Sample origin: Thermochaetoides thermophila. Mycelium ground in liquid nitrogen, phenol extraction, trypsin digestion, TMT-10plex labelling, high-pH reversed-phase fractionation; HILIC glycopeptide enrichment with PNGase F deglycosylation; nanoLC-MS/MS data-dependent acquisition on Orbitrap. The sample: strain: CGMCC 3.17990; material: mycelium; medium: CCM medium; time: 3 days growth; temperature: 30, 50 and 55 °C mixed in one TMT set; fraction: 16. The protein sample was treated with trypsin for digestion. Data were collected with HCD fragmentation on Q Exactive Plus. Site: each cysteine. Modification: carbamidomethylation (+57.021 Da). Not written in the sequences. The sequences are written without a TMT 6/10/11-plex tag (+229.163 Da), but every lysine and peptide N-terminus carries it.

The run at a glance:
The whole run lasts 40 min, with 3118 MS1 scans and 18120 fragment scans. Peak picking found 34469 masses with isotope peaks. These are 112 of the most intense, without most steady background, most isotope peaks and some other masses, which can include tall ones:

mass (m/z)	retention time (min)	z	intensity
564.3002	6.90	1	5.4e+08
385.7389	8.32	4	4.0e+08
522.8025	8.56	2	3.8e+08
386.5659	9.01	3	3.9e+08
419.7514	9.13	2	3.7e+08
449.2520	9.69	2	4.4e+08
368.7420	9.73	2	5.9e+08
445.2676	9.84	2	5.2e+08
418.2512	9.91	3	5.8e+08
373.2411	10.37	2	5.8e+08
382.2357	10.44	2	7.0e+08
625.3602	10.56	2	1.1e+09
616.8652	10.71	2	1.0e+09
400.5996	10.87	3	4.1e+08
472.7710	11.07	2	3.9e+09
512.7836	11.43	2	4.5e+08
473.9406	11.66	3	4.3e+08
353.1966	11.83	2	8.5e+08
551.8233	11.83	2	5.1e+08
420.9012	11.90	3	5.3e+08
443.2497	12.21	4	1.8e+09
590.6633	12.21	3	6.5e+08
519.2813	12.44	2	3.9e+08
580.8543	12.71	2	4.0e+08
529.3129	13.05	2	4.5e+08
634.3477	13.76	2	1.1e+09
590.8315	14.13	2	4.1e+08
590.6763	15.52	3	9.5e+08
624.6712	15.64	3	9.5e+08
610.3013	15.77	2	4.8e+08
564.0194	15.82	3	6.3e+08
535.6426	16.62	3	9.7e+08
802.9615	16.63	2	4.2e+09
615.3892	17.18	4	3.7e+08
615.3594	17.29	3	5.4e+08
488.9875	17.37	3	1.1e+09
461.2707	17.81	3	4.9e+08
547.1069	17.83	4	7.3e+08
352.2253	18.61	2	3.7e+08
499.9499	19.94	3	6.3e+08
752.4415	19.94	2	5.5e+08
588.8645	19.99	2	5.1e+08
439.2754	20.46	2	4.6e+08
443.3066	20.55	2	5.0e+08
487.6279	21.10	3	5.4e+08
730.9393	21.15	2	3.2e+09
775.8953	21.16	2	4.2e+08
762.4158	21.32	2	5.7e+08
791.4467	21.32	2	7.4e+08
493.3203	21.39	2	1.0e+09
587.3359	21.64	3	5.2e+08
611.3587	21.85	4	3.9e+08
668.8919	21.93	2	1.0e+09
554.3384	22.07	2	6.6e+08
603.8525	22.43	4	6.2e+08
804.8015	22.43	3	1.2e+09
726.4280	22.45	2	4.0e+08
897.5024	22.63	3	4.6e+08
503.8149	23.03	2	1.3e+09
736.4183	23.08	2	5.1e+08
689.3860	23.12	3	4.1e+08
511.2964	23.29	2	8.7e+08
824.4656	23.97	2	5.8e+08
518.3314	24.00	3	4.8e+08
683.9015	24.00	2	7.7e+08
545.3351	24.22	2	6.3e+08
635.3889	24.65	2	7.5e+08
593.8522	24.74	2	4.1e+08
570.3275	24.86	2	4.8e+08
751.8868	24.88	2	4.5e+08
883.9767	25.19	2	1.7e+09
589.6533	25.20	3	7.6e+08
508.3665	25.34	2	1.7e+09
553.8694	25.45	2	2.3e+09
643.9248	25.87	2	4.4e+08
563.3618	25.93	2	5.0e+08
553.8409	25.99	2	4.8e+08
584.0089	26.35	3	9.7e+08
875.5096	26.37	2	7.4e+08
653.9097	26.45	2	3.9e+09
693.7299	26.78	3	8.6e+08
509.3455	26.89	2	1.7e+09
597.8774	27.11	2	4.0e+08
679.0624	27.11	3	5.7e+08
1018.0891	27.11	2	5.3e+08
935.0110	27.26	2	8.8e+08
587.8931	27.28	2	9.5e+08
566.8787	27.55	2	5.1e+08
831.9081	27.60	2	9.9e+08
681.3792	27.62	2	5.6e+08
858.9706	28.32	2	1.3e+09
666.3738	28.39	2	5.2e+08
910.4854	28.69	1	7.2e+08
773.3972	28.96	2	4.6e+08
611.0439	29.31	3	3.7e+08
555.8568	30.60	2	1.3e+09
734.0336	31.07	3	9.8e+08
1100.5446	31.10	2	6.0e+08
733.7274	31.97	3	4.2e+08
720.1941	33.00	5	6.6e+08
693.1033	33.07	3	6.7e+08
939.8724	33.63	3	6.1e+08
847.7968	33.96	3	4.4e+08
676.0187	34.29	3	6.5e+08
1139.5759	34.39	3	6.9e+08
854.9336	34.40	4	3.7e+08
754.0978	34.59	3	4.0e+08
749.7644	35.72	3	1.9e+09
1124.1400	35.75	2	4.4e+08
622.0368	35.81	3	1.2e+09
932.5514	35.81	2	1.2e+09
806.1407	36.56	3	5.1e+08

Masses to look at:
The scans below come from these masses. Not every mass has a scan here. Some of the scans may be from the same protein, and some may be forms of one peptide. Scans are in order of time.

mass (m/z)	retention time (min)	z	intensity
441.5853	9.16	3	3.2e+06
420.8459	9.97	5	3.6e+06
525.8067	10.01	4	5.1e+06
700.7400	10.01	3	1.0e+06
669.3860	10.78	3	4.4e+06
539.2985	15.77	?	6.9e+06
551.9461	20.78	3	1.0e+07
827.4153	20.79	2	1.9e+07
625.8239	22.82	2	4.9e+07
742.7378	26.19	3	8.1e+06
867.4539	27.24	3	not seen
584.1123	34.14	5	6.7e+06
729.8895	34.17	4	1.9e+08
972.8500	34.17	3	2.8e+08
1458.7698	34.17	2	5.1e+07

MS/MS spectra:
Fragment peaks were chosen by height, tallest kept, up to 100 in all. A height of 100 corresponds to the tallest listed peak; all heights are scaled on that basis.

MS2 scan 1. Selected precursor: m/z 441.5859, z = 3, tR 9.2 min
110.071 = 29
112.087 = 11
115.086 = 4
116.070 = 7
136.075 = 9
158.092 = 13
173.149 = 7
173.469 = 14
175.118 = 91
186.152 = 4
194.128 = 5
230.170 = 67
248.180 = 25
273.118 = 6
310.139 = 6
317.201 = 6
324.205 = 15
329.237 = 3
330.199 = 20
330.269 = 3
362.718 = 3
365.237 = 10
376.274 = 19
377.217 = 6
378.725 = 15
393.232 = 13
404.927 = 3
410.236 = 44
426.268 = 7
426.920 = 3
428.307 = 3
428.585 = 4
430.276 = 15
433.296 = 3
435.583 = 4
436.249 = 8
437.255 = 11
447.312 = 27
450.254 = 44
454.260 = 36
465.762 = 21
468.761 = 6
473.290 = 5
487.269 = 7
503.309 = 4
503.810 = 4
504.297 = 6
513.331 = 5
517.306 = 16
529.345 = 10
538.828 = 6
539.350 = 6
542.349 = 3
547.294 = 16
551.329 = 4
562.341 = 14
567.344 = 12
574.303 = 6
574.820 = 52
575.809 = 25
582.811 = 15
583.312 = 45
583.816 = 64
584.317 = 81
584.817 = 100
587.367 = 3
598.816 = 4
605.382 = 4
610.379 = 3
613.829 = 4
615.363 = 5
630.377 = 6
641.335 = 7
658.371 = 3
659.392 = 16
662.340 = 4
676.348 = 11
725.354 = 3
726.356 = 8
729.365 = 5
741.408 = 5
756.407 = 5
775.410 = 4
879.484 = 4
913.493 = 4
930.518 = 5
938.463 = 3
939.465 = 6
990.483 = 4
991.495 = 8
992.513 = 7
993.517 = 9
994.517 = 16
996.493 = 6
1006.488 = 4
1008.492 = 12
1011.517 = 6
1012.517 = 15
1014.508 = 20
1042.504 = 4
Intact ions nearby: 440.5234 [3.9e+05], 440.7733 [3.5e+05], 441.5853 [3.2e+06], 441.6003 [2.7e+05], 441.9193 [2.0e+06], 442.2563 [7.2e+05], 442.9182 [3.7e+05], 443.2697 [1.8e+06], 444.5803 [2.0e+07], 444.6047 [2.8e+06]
Top candidate: YGPEKDR (95%)
Protein: Alpha-1,6-mannosyltransferase-like protein (CTHT_0057910, G0SCP0, Chaetomium thermophilum)
Matched peaks:
y1: 175.118
y3 2+: 324.205
y5 2+: 437.255
y6: 930.518
y6 2+: 465.762
b1: 393.232
b2: 450.254
b4: 676.348
b5 2+: 517.306
b6 2+: 574.820
y1-NH3: 158.092
y2-NH3: 273.118
y3-NH3: 630.377
y6-NH3: 913.493
a1: 365.237
p-H2O 3+: 435.583
Imm-R-NH3: 112.087
Imm-Y: 136.075
cleaved tag: 230.170

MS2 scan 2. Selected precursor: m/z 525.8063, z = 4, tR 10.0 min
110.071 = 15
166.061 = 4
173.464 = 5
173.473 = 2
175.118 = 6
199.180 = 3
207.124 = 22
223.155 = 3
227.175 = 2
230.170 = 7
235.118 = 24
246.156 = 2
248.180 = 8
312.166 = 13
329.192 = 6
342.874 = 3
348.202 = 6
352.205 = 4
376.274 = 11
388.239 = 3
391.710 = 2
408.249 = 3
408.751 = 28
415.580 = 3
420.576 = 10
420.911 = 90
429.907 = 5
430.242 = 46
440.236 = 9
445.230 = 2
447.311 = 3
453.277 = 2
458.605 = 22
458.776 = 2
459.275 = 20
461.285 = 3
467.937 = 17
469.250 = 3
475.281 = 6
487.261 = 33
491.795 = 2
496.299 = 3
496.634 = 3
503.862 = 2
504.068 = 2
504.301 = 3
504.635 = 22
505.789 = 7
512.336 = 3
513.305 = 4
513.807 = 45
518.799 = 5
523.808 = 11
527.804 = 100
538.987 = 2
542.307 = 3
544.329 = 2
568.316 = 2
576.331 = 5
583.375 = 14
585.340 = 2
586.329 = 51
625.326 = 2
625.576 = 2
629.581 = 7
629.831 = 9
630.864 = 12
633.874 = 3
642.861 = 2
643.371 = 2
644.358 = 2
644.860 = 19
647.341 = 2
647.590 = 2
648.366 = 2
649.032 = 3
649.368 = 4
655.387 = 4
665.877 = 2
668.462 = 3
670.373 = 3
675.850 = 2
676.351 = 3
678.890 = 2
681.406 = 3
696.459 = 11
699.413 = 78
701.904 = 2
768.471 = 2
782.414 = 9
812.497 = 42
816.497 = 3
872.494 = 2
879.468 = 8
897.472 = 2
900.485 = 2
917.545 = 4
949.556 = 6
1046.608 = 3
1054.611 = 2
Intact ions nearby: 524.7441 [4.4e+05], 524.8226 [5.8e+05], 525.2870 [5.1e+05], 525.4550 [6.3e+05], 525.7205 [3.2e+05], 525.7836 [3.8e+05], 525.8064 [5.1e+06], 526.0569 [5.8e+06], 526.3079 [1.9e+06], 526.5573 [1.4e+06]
Top candidate: NKDTHPHIIVGTPGR (99%)
Protein: ATP-dependent RNA helicase SUB2 (CTHT_0012740, G0S189, Chaetomium thermophilum)
Matched peaks:
y1: 175.118
y3: 329.192
y4: 430.242
y5: 487.261
y6: 586.329
y7: 699.413
y8: 812.497
y9: 949.556
y9 2+: 475.281
y10: 1046.608
y10 2+: 523.808
y12 2+: 642.861
b3: 816.497
b3 2+: 408.751
b4: 917.545
b4 2+: 459.275
b5: 1054.611
b5 2+: 527.804
b5 3+: 352.205
b6 2+: 576.331
b7 2+: 644.860
b8 3+: 467.937
y3-NH3: 312.166
y5-H2O: 469.250
y6-H2O: 568.316
y7-H2O: 681.406
b5-H2O 2+: 518.799
internal-II-CO: 199.180
internal-HP-CO: 207.124
internal-II: 227.175
internal-HP: 235.118
internal-PHI: 348.202
internal-PHII: 461.285
Imm-H: 110.071
cleaved tag: 230.170

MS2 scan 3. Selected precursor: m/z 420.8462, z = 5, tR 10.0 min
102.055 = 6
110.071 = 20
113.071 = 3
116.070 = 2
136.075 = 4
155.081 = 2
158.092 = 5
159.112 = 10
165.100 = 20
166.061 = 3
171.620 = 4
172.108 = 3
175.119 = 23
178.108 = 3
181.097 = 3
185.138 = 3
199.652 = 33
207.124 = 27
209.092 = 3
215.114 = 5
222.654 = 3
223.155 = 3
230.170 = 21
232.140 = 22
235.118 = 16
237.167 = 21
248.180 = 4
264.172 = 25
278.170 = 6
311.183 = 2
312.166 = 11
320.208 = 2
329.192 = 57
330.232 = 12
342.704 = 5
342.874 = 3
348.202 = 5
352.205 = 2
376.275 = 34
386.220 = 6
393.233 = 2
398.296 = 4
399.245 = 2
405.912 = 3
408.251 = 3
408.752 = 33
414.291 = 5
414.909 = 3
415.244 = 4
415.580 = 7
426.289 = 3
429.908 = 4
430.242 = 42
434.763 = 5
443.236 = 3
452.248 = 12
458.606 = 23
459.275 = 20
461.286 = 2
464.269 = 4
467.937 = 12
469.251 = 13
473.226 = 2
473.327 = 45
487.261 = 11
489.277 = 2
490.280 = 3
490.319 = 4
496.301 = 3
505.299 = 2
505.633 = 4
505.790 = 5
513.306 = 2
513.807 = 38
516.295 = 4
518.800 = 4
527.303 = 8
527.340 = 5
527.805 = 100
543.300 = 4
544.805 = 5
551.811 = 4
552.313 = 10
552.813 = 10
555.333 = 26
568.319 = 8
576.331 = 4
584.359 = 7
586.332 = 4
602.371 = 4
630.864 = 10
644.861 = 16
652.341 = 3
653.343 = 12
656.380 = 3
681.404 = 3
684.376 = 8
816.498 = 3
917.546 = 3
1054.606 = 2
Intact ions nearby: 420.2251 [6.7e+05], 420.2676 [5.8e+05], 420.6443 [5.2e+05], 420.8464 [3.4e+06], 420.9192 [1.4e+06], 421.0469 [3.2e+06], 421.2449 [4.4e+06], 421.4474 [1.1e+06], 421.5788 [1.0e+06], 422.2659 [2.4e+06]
The same neutral mass as scan 2, in a different charge state and at about the same time. Shared peaks include scan 2's b6 2+, b7 2+, b8 3+, y1, y3, y4, y5 and y6.
Top candidate: NKDTHPHIIVGTPGR (99%)
Protein: ATP-dependent RNA helicase SUB2 (CTHT_0012740, G0S189, Chaetomium thermophilum)
Matched peaks:
y1: 175.119
y2: 232.140
y3: 329.192
y3 2+: 165.100
y4: 430.242
y5: 487.261
y6: 586.332
b3: 816.498
b3 2+: 408.752
b4: 917.546
b4 2+: 459.275
b5: 1054.606
b5 2+: 527.805
b5 3+: 352.205
b6 2+: 576.331
b7 2+: 644.861
b8 3+: 467.937
b9 3+: 505.633
y1-NH3: 158.092
y2-NH3: 215.114
y3-H2O: 311.183
y3-NH3: 312.166
y5-H2O: 469.251
y6-H2O: 568.319
y7-H2O: 681.404
b5-H2O 2+: 518.800
internal-PG: 155.081
internal-HP-CO: 207.124
internal-HP: 235.118
internal-PHI: 348.202
internal-PHII: 461.286
internal-THPH: 473.226
Imm-H: 110.071
cleaved tag: 230.170

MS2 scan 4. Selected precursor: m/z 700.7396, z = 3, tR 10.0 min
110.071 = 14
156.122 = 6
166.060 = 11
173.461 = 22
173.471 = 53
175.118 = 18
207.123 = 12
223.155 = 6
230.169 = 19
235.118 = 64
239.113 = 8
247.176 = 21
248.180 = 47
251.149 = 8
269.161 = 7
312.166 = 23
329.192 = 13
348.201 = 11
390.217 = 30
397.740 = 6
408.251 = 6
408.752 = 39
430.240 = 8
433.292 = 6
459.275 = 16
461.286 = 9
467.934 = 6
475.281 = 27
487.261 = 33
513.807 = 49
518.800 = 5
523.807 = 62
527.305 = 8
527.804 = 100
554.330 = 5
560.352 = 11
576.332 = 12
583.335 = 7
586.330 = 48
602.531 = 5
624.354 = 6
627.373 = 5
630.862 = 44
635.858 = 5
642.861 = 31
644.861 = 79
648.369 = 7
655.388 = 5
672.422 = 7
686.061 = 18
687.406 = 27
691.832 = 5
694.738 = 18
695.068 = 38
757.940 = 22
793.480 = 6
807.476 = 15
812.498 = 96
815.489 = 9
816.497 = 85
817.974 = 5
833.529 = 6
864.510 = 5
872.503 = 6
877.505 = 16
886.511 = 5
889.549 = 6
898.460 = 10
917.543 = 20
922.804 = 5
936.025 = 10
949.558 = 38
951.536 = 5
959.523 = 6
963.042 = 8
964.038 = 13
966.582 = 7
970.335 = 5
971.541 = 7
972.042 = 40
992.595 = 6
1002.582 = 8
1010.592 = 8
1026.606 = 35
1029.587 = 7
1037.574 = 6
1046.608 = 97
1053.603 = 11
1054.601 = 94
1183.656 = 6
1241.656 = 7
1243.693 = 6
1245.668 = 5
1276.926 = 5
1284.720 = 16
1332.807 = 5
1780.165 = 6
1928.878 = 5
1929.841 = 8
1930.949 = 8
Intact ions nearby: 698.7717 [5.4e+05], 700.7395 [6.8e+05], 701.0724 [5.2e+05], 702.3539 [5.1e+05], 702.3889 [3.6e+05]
The same neutral mass as scan 2, at another charge and at about the same time. Shared peaks include scan 2's y5, y6, y8, y9, y9 2+, y10, y10 2+ and y12 2+.
Top candidate: NKDTHPHIIVGTPGR (99%)
Protein: ATP-dependent RNA helicase SUB2 (CTHT_0012740, G0S189, Chaetomium thermophilum)
Matched peaks:
y1: 175.118
y3: 329.192
y4: 430.240
y5: 487.261
y6: 586.330
y8: 812.498
y9: 949.558
y9 2+: 475.281
y10: 1046.608
y10 2+: 523.807
y11: 1183.656
y12: 1284.720
y12 2+: 642.861
b3: 816.497
b3 2+: 408.752
b4: 917.543
b4 2+: 459.275
b5: 1054.601
b5 2+: 527.804
b6 2+: 576.332
b7 2+: 644.861
b9 2+: 757.940
b10 2+: 807.476
b12 2+: 886.511
y3-NH3: 312.166
y10-NH3: 1029.587
y11-H2O 2+: 583.335
b5-NH3: 1037.574
b5-H2O 2+: 518.800
b7-H2O 2+: 635.858
b12-H2O 2+: 877.505
a4: 889.549
a5: 1026.606
p-H2O 3+: 694.738
p-NH3 3+: 695.068
internal-HP-CO: 207.123
internal-HI-CO: 223.155
internal-HP: 235.118
internal-TH: 239.113
internal-HI: 251.149
internal-PHI: 348.201
internal-PHII: 461.286
internal-PHIIV: 560.352
Imm-H: 110.071
cleaved tag: 230.169

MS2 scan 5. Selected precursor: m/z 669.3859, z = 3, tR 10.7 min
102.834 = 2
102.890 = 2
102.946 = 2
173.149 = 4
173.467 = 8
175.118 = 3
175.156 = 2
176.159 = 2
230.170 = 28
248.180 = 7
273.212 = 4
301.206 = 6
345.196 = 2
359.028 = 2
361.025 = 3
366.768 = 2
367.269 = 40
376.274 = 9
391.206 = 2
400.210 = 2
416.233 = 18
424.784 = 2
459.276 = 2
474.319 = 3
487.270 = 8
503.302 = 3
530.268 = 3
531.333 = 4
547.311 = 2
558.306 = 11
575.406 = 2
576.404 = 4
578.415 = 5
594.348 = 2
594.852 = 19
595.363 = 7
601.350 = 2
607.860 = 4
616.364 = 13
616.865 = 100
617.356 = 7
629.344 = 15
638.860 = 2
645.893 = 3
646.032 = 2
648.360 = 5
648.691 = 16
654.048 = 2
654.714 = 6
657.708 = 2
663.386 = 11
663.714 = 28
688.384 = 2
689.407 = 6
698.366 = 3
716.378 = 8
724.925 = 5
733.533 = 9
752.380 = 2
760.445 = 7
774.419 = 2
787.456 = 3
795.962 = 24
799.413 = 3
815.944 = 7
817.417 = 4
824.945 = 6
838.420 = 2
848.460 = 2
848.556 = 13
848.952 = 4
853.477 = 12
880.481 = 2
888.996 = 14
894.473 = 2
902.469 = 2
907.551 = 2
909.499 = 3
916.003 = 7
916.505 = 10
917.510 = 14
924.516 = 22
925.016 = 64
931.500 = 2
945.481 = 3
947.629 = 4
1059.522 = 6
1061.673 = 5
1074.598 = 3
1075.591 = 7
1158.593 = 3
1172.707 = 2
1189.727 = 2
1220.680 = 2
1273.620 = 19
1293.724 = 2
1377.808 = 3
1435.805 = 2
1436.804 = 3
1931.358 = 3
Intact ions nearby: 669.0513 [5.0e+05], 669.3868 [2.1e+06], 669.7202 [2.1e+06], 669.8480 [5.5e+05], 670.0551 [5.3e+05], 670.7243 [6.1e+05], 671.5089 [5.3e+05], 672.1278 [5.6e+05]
Top candidate: ADAAASTQNVDKK (99%)
Protein: ATP-dependent RNA helicase SUB2 (CTHT_0012740, G0S189, Chaetomium thermophilum)
Matched peaks:
y1: 376.274
y2: 733.533
y2 2+: 367.269
y3: 848.556
y3 2+: 424.784
y4: 947.629
y4 2+: 474.319
y5: 1061.673
y5 2+: 531.333
y6: 1189.727
y6 2+: 595.363
y7 2+: 645.893
y8: 1377.808
y8 2+: 689.407
y9 2+: 724.925
y10 2+: 760.445
y11 2+: 795.962
y12 2+: 853.477
b1: 301.206
b2: 416.233
b3: 487.270
b4: 558.306
b5: 629.344
b6: 716.378
b7: 817.417
b8: 945.481
b9: 1059.522
b10: 1158.593
b11: 1273.620
b12 2+: 815.944
y6-NH3: 1172.707
y11-NH3 2+: 787.456
b6-H2O: 698.366
b7-H2O: 799.413
a1: 273.212
a3: 459.276
a5: 601.350
a6: 688.384
p-H2O 3+: 663.386
p-NH3 3+: 663.714
cleaved tag: 230.170

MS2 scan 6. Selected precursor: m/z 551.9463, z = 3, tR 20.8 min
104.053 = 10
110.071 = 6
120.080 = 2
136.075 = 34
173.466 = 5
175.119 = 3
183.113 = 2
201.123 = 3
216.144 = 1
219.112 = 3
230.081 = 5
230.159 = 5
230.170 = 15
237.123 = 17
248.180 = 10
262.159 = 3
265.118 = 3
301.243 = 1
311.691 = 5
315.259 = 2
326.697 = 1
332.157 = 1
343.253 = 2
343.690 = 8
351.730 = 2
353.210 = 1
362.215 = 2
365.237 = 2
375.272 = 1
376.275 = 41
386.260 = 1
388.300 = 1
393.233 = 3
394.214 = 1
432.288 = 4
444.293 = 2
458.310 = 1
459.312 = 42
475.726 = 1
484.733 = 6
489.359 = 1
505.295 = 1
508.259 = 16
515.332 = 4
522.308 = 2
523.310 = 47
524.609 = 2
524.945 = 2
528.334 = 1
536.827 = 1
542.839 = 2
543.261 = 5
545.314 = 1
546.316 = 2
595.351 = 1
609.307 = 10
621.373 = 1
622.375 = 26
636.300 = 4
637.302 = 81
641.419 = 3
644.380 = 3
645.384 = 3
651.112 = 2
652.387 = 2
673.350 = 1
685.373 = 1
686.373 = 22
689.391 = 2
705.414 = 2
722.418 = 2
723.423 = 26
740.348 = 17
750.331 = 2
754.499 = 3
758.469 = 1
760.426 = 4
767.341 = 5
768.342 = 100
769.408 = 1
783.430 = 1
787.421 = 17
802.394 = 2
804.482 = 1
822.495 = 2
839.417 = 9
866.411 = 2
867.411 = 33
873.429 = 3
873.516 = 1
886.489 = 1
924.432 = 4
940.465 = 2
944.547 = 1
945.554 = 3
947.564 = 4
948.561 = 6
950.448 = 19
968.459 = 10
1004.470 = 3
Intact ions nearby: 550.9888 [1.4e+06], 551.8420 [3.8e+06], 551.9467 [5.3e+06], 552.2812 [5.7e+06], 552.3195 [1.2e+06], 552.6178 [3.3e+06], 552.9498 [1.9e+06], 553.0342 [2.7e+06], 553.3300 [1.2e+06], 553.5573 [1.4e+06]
Top candidate: YDEMVTYM[Oxidation]K (99%)
Protein: 14-3-3 domain-containing protein (CTHT_0054160, G0SBN0, Chaetomium thermophilum)
Matched peaks:
y1: 376.275
y2: 523.310
y2 2+: 262.159
y3: 686.373
y3 2+: 343.690
y4: 787.421
y4 2+: 394.214
y5: 886.489
b1: 393.233
b2: 508.259
b3: 637.302
b4: 768.342
b5: 867.411
b6: 968.459
y2-CH4SO: 459.312
y2-CH4SO 2+: 230.159
y3-CH4SO: 622.375
y3-CH4SO 2+: 311.691
y4-CH4SO: 723.423
y4-H2O: 769.408
y4-CH4SO 2+: 362.215
y5-CH4SO: 822.495
b4-H2O: 750.331
b6-H2O: 950.448
a1: 365.237
a3: 609.307
a4: 740.348
a5: 839.417
a6: 940.465
internal-VT-H2O: 183.113
internal-VT: 201.123
internal-TY-CO: 237.123
internal-TY: 265.118
Imm-M: 104.053
Imm-Y: 136.075
cleaved tag: 230.170

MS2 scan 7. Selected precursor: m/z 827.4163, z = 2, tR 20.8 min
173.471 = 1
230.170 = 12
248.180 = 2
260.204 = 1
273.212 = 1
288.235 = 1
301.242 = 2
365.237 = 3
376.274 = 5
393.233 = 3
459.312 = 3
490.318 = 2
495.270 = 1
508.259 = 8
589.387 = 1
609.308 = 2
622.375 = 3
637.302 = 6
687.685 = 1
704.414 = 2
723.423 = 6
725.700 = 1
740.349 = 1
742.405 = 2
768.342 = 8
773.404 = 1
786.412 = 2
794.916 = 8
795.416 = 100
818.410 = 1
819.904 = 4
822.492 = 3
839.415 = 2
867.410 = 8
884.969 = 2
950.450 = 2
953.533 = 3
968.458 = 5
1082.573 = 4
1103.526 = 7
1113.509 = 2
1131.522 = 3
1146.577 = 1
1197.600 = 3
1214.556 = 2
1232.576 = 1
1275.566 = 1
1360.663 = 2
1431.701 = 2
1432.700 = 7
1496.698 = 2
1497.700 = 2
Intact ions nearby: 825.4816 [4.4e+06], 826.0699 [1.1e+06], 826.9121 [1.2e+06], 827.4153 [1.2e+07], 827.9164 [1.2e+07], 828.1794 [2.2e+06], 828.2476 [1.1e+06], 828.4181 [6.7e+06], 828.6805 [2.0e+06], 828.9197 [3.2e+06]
The same neutral mass as scan 6, at another charge and at about the same time. Recurring here: that scan's b1, b2, b3, b4, b5, b6 and y1.
Top candidate: YDEMVTYM[Oxidation]K (99%)
Protein: 14-3-3 domain-containing protein (CTHT_0054160, G0SBN0, Chaetomium thermophilum)
Matched peaks:
y1: 376.274
y7: 1146.577
b1: 393.233
b2: 508.259
b3: 637.302
b4: 768.342
b5: 867.410
b6: 968.458
b7: 1131.522
y2-CH4SO: 459.312
y3-CH4SO: 622.375
y4-CH4SO: 723.423
y5-CH4SO: 822.492
y6-CH4SO: 953.533
y7-CH4SO: 1082.573
y8-CH4SO: 1197.600
b6-H2O: 950.450
b7-H2O: 1113.509
b8-CH4SO: 1214.556
a1: 365.237
a3: 609.308
a4: 740.349
a5: 839.415
a7: 1103.526
p-CH4SO 2+: 795.416
p-H2O 2+: 818.410
cleaved tag: 230.170

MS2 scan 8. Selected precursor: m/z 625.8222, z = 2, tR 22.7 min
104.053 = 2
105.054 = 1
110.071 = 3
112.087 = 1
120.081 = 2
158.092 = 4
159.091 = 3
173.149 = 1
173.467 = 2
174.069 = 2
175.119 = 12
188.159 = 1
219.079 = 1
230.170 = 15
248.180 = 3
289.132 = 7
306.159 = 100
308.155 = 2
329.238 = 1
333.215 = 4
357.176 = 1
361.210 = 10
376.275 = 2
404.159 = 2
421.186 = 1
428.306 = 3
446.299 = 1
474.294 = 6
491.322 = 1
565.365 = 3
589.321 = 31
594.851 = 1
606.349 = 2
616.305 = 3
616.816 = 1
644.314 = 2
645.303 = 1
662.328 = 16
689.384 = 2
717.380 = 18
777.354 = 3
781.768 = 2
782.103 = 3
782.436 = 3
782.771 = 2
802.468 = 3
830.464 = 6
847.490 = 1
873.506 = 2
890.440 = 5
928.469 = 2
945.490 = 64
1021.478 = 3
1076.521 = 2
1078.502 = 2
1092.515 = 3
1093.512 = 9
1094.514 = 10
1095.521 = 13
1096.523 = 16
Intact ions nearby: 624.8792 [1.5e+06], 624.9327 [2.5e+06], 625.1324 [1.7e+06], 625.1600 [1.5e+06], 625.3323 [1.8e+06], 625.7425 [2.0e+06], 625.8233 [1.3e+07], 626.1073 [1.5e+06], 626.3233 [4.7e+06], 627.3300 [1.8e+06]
Top candidate: MLDQIDMR (99%)
Protein: ATP-dependent RNA helicase SUB2 (CTHT_0012740, G0S189, Chaetomium thermophilum)
Matched peaks:
y1: 175.119
y2: 306.159
y3: 421.186
y5: 662.328
y6: 777.354
y7: 890.440
b1: 361.210
b2: 474.294
b3: 589.321
b4: 717.380
b5: 830.464
b6: 945.490
b7: 1076.521
y1-NH3: 158.092
y2-NH3: 289.132
y3-NH3: 404.159
y5-H2O: 644.314
y5-NH3: 645.303
b6-NH3: 928.469
a1: 333.215
a2: 446.299
a4: 689.384
a5: 802.468
p-H2O 2+: 616.816
internal-LDQ: 357.176
Imm-M: 104.053
Imm-R-NH3: 112.087
cleaved tag: 230.170

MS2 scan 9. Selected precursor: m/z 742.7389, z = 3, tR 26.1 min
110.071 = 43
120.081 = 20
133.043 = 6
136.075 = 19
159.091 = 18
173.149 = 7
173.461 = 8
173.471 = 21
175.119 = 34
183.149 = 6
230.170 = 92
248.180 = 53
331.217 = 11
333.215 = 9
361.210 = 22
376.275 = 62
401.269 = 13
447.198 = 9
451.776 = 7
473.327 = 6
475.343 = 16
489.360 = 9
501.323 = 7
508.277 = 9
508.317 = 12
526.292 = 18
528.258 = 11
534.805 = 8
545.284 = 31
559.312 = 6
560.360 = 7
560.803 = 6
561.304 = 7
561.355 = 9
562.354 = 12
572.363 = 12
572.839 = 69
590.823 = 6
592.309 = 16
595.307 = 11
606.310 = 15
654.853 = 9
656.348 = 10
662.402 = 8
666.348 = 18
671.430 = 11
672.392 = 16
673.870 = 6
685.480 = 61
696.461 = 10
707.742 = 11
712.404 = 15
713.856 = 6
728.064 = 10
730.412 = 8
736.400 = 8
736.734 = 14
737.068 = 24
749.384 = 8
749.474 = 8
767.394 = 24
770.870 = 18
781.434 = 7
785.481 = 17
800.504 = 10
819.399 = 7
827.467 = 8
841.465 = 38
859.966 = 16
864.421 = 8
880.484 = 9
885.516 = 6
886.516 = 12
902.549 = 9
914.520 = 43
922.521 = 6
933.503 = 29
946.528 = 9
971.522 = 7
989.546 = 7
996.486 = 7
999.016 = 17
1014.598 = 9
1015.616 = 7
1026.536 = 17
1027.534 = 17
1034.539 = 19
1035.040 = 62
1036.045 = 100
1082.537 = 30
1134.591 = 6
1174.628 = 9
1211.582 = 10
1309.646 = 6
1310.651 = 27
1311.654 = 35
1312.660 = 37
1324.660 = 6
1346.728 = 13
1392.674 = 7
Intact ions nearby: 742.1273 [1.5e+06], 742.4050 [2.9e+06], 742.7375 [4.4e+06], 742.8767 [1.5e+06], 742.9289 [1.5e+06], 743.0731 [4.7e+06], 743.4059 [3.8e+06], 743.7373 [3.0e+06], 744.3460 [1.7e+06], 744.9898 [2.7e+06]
Top candidate: MFSATLSDEIKPICR (99%)
Protein: ATP-dependent RNA helicase SUB2 (CTHT_0012740, G0S189, Chaetomium thermophilum)
Matched peaks:
y1: 175.119
y4: 545.284
y5: 902.549
y5 2+: 451.776
y6: 1015.616
y6 2+: 508.317
y7 2+: 572.839
y9: 1346.728
y9 2+: 673.870
y10 2+: 730.412
y13 2+: 859.966
y14 2+: 933.503
b1: 361.210
b2: 508.277
b3: 595.307
b4: 666.348
b5: 767.394
b6: 880.484
b8: 1082.537
b9: 1211.582
b10: 1324.660
b11 2+: 841.465
b13 2+: 946.528
b14 2+: 1026.536
y4-NH3: 528.258
y5-NH3: 885.516
b5-H2O: 749.384
a1: 333.215
p-H2O 3+: 736.734
p-NH3 3+: 737.068
Imm-F: 120.081
Imm-C(cam): 133.043
cleaved tag: 230.170

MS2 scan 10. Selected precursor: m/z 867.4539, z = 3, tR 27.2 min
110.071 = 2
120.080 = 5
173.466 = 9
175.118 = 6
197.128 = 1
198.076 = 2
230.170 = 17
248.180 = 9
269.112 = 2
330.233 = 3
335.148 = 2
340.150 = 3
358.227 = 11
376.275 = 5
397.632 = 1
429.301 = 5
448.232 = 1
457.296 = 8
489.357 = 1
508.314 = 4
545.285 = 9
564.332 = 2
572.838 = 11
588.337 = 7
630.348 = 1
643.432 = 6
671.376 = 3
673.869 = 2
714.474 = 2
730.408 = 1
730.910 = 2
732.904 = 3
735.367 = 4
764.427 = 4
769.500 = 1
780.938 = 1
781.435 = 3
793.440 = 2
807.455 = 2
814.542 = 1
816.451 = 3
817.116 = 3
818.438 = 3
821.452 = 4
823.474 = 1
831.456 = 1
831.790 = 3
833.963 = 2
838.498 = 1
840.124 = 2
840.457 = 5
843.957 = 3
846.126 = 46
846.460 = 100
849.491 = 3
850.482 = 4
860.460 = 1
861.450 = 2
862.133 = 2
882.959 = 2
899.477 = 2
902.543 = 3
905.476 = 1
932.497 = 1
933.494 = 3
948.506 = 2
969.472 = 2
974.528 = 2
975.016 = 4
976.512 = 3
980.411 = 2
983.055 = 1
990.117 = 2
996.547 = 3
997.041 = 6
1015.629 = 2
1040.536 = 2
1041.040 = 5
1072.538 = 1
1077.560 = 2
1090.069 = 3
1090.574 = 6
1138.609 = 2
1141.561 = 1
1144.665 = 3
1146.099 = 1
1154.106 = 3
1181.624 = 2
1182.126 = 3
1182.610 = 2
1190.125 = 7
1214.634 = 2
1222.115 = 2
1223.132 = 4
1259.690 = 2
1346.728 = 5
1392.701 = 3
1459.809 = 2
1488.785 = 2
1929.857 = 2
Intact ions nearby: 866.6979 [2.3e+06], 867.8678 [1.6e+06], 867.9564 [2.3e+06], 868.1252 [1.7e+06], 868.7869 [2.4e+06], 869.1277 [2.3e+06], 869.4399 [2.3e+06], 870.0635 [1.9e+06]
Against scan 9, the neutral mass is about 374.14 Da heavier. Shared peaks include scan 9's y5, y6, y6 2+, y7 2+, y9, y9 2+, y10 2+ and y14 2+. Shifted by that mass: scan 9's b1 to 735.367 (b4 here), b3 to 969.472 (b6 here), b5 to 1141.561 (b8 here).
Top candidate: QVMM[Oxidation]FSATLSDEIKPICR (98%)
Protein: ATP-dependent RNA helicase SUB2 (CTHT_0012740, G0S189, Chaetomium thermophilum)
Matched peaks:
y1: 175.118
y2: 335.148
y3: 448.232
y4: 545.285
y5: 902.543
y6: 1015.629
y6 2+: 508.314
y7: 1144.665
y7 2+: 572.838
y8: 1259.690
y8 2+: 630.348
y9: 1346.728
y9 2+: 673.869
y10: 1459.809
y10 2+: 730.408
y11 2+: 780.938
y12 2+: 816.451
y14 2+: 933.494
y16 2+: 1072.538
b1: 358.227
b2: 457.296
b3: 588.337
b4: 735.367
b6: 969.472
b8: 1141.561
y12-H2O 2+: 807.455
y16-CH4SO 2+: 1040.536
b4-CH4SO: 671.376
b5-CH4SO: 818.438
b6-CH4SO: 905.476
b7-CH4SO: 976.512
b8-CH4SO: 1077.560
b11-CH4SO: 1392.701
a1: 330.233
a2: 429.301
p-CH4SO 3+: 846.126
p-H2O 3+: 861.450
Imm-F: 120.080
cleaved tag: 230.170
y10 2+ 13C: 730.910
p-CH4SO 3+ 13C: 846.460
y16-CH4SO 2+ 13C: 1041.040

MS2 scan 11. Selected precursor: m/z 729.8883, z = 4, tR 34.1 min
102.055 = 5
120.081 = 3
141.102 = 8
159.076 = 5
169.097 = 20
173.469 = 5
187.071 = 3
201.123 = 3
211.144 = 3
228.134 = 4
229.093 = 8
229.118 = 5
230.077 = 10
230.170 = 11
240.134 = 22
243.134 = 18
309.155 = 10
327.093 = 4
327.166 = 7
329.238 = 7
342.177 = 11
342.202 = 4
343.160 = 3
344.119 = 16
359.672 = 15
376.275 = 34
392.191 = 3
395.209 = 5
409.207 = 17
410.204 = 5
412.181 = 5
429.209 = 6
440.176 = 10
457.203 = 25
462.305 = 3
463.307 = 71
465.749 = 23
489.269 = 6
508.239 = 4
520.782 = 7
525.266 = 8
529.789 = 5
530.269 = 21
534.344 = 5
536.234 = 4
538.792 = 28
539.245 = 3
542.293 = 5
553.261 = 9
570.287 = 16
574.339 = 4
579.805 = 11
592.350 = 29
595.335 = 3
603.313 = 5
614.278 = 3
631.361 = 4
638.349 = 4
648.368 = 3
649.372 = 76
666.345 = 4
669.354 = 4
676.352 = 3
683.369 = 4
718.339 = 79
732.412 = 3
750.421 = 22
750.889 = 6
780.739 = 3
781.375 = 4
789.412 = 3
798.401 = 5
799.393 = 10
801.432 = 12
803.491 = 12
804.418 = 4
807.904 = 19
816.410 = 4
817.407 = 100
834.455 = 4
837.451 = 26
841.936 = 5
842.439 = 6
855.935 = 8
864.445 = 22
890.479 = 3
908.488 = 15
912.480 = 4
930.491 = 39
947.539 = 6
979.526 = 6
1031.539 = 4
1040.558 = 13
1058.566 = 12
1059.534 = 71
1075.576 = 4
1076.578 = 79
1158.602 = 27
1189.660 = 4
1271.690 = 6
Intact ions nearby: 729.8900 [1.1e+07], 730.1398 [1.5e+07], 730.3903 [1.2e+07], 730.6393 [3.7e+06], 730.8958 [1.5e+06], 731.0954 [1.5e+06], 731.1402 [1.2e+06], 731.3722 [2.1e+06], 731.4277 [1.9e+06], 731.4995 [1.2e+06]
Top candidate: VCNDVLEVLDNNLIPAASTGESK (99%)
Protein: 14-3-3 domain-containing protein (CTHT_0054160, G0SBN0, Chaetomium thermophilum)
Matched peaks:
y1: 376.275
y2: 463.307
y3: 592.350
y4: 649.372
y5: 750.421
y6: 837.451
y7: 908.488
y8: 979.526
y9: 1076.578
y9 2+: 538.792
y10: 1189.660
y10 2+: 595.335
b1: 329.238
b2: 489.269
b3: 603.313
b4: 718.339
b5: 817.407
b6: 930.491
b7: 1059.534
b8: 1158.602
b9: 1271.690
y3-H2O: 574.339
y4-H2O: 631.361
y5-H2O: 732.412
y7-H2O: 890.479
y9-H2O: 1058.566
y9-H2O 2+: 529.789
b5-H2O: 799.393
b6-H2O: 912.480
a5: 789.412
a7: 1031.539
internal-PA-CO: 141.102
internal-AS: 159.076
internal-PA: 169.097
internal-GE: 187.071
internal-EV-CO: 201.123
internal-IP: 211.144
internal-NL: 228.134
internal-NN: 229.093
internal-EV: 229.118
internal-ND: 230.077
internal-PAA: 240.134
internal-LE: 243.134
internal-PAAS: 327.166
internal-NNL: 342.177
internal-VLE: 342.202
internal-LDN: 343.160
internal-DNN: 344.119
internal-LDNN: 457.203
Imm-E: 102.055
cleaved tag: 230.170

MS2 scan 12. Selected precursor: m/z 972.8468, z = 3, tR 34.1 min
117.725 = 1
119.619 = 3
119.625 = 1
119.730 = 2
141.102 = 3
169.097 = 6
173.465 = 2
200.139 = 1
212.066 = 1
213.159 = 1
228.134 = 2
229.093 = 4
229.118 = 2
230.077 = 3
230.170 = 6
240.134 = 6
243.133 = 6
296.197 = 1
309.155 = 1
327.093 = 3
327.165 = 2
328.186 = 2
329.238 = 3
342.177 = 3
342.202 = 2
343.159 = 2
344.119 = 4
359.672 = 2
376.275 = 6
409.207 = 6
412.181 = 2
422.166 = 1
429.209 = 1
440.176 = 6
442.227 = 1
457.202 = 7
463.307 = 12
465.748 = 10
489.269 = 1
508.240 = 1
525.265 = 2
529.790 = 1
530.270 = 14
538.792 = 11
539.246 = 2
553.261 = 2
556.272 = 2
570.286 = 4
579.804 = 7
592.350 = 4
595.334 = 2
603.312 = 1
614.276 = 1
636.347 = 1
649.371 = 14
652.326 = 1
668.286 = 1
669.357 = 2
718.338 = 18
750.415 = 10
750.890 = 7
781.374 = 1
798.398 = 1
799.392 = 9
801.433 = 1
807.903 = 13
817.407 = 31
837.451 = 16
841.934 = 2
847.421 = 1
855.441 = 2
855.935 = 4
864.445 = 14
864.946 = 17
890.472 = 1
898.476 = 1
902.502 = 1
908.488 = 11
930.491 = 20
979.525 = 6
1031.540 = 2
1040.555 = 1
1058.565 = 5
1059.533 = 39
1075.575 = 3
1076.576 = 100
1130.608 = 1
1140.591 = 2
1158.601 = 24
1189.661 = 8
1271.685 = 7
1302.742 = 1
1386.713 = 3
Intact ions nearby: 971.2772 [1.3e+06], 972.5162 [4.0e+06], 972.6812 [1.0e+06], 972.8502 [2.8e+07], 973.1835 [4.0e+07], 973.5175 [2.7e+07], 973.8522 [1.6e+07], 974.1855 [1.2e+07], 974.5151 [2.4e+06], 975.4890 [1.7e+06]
Same neutral mass as scan 11, at another charge and at about the same time. Shared peaks include that scan's y5, y6, y7, y8, y9, y9 2+, y10 and y10 2+.
Top candidate: VCNDVLEVLDNNLIPAASTGESK (99%)
Protein: 14-3-3 domain-containing protein (CTHT_0054160, G0SBN0, Chaetomium thermophilum)
Matched peaks:
y1: 376.275
y2: 463.307
y3: 592.350
y4: 649.371
y5: 750.415
y6: 837.451
y7: 908.488
y8: 979.525
y9: 1076.576
y9 2+: 538.792
y10: 1189.661
y10 2+: 595.334
y11: 1302.742
b1: 329.238
b2: 489.269
b3: 603.312
b4: 718.338
b5: 817.407
b6: 930.491
b7: 1059.533
b8: 1158.601
b9: 1271.685
b10: 1386.713
y7-H2O: 890.472
y9-H2O: 1058.565
y9-H2O 2+: 529.790
b5-H2O: 799.392
b8-H2O: 1140.591
a6: 902.502
a7: 1031.540
a8: 1130.608
internal-PA-CO: 141.102
internal-PA: 169.097
internal-NL-CO: 200.139
internal-VL: 213.159
internal-NL: 228.134
internal-NN: 229.093
internal-EV: 229.118
internal-ND: 230.077
internal-PAA: 240.134
internal-LE: 243.133
internal-PAAS: 327.165
internal-DVL: 328.186
internal-NNL: 342.177
internal-VLE: 342.202
internal-LDN: 343.159
internal-DNN: 344.119
internal-NDVL: 442.227
internal-LDNN: 457.202
cleaved tag: 230.170

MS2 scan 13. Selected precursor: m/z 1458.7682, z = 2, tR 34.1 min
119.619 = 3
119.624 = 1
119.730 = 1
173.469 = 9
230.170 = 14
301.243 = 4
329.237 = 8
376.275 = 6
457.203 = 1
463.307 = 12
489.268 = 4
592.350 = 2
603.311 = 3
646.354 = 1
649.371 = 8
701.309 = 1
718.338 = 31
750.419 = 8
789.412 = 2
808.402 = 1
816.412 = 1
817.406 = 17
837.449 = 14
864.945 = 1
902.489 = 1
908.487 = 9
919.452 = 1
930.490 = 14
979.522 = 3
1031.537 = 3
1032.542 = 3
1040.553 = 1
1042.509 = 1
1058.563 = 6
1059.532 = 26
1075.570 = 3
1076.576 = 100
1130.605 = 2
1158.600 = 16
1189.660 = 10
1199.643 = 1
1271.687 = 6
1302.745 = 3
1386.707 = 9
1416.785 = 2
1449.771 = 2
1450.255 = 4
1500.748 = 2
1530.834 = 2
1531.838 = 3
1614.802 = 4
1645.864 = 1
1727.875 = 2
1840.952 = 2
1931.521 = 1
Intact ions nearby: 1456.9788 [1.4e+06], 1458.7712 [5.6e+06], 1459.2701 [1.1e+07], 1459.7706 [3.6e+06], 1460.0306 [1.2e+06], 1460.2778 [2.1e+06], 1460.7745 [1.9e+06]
The same neutral mass as scan 11, at another charge and at about the same time. The peaks in common include scan 11's y3, y4, y5, y6, y7, y8, y9 and y10.
Top candidate: VCNDVLEVLDNNLIPAASTGESK (99%)
Protein: 14-3-3 domain-containing protein (CTHT_0054160, G0SBN0, Chaetomium thermophilum)
Matched peaks:
y1: 376.275
y2: 463.307
y3: 592.350
y4: 649.371
y5: 750.419
y6: 837.449
y7: 908.487
y8: 979.522
y9: 1076.576
y10: 1189.660
y11: 1302.745
y12: 1416.785
y13: 1530.834
y14: 1645.864
b1: 329.237
b2: 489.268
b3: 603.311
b4: 718.338
b5: 817.406
b6: 930.490
b7: 1059.532
b8: 1158.600
b9: 1271.687
b10: 1386.707
b11: 1500.748
b12: 1614.802
b13: 1727.875
b14: 1840.952
y9-H2O: 1058.563
b4-NH3: 701.309
b7-NH3: 1042.509
a1: 301.243
a5: 789.412
a6: 902.489
a7: 1031.537
a8: 1130.605
p-H2O 2+: 1449.771
p-NH3 2+: 1450.255
internal-LDNN: 457.203
cleaved tag: 230.170
a7 13C: 1032.542
y13 13C: 1531.838

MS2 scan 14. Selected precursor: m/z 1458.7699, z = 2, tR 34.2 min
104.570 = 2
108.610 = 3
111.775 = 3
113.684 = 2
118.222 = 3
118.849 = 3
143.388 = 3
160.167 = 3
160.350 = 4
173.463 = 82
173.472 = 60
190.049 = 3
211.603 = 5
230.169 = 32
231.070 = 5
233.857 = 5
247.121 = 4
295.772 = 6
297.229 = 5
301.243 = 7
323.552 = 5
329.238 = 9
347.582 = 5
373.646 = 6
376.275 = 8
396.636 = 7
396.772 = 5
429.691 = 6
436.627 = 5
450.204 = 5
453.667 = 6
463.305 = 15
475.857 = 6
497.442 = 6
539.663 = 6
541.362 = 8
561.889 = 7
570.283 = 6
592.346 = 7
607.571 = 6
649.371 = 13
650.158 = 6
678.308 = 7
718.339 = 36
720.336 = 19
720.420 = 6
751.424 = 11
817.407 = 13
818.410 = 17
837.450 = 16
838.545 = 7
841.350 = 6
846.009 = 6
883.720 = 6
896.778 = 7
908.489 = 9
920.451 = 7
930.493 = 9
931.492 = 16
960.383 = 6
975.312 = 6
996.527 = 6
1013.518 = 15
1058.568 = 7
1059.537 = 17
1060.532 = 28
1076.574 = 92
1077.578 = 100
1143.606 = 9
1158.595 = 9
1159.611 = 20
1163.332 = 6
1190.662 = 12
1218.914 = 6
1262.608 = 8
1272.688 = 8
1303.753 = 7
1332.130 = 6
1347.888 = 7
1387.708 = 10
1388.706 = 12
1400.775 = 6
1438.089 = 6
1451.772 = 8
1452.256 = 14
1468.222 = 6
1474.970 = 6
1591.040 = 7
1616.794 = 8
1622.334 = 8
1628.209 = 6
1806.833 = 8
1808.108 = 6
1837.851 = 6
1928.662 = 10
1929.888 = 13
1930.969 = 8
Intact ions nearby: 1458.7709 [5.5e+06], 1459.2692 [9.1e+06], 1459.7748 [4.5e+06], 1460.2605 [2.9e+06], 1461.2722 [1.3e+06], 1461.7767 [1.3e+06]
The same neutral mass as scan 11, in a different charge state and at about the same time. Shared peaks include that scan's b8, y1, y2, y3, y4, y6, y7 and y9.
Top candidate: VCNDVLEVLDNNLIPAASTGESK (99%)
Protein: 14-3-3 domain-containing protein (CTHT_0054160, G0SBN0, Chaetomium thermophilum)
Matched peaks:
y1: 376.275
y2: 463.305
y3: 592.346
y4: 649.371
y6: 837.450
y7: 908.489
y9: 1076.574
b1: 329.238
b4: 718.339
b5: 817.407
b6: 930.493
b7: 1059.537
b8: 1158.595
y9-H2O: 1058.568
a1: 301.243
cleaved tag: 230.169
y9 13C: 1077.578

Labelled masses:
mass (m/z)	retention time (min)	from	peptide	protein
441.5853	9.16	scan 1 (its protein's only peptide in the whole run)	YGPEKDR	Alpha-1,6-mannosyltransferase-like protein (G0SCP0) (rests on one peptide)
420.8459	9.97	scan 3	NKDTHPHIIVGTPGR	ATP-dependent RNA helicase SUB2 (G0S189)
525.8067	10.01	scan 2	NKDTHPHIIVGTPGR	ATP-dependent RNA helicase SUB2 (G0S189)
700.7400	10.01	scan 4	NKDTHPHIIVGTPGR	ATP-dependent RNA helicase SUB2 (G0S189)
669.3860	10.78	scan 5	ADAAASTQNVDKK	ATP-dependent RNA helicase SUB2 (G0S189)
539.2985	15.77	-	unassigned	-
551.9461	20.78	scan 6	YDEMVTYM[Oxidation]K	14-3-3 domain-containing protein (G0SBN0)
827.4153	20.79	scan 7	YDEMVTYM[Oxidation]K	14-3-3 domain-containing protein (G0SBN0)
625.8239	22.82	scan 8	MLDQIDMR	ATP-dependent RNA helicase SUB2 (G0S189)
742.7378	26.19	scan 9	MFSATLSDEIKPICR	ATP-dependent RNA helicase SUB2 (G0S189)
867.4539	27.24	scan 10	QVMM[Oxidation]FSATLSDEIKPICR	ATP-dependent RNA helicase SUB2 (G0S189)
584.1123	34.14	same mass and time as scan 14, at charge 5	VCNDVLEVLDNNLIPAASTGESK	14-3-3 domain-containing protein (G0SBN0)
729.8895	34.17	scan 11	VCNDVLEVLDNNLIPAASTGESK	14-3-3 domain-containing protein (G0SBN0)
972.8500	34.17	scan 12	VCNDVLEVLDNNLIPAASTGESK	14-3-3 domain-containing protein (G0SBN0)
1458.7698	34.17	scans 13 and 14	VCNDVLEVLDNNLIPAASTGESK	14-3-3 domain-containing protein (G0SBN0)

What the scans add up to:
- Scans 2, 3, 4, 5, 8, 9 and 10: 5 peptides of ATP-dependent RNA helicase SUB2 (CTHT_0012740, G0S189, Chaetomium thermophilum). These scans cover residues 29-41, 168-182, 208-215 and 230-247 of its 434 residues.
- Scans 6, 7, 11, 12, 13 and 14: 2 peptides of 14-3-3 domain-containing protein (CTHT_0054160, G0SBN0, Chaetomium thermophilum). These scans cover residues 21-29 and 97-119 of its 269 residues.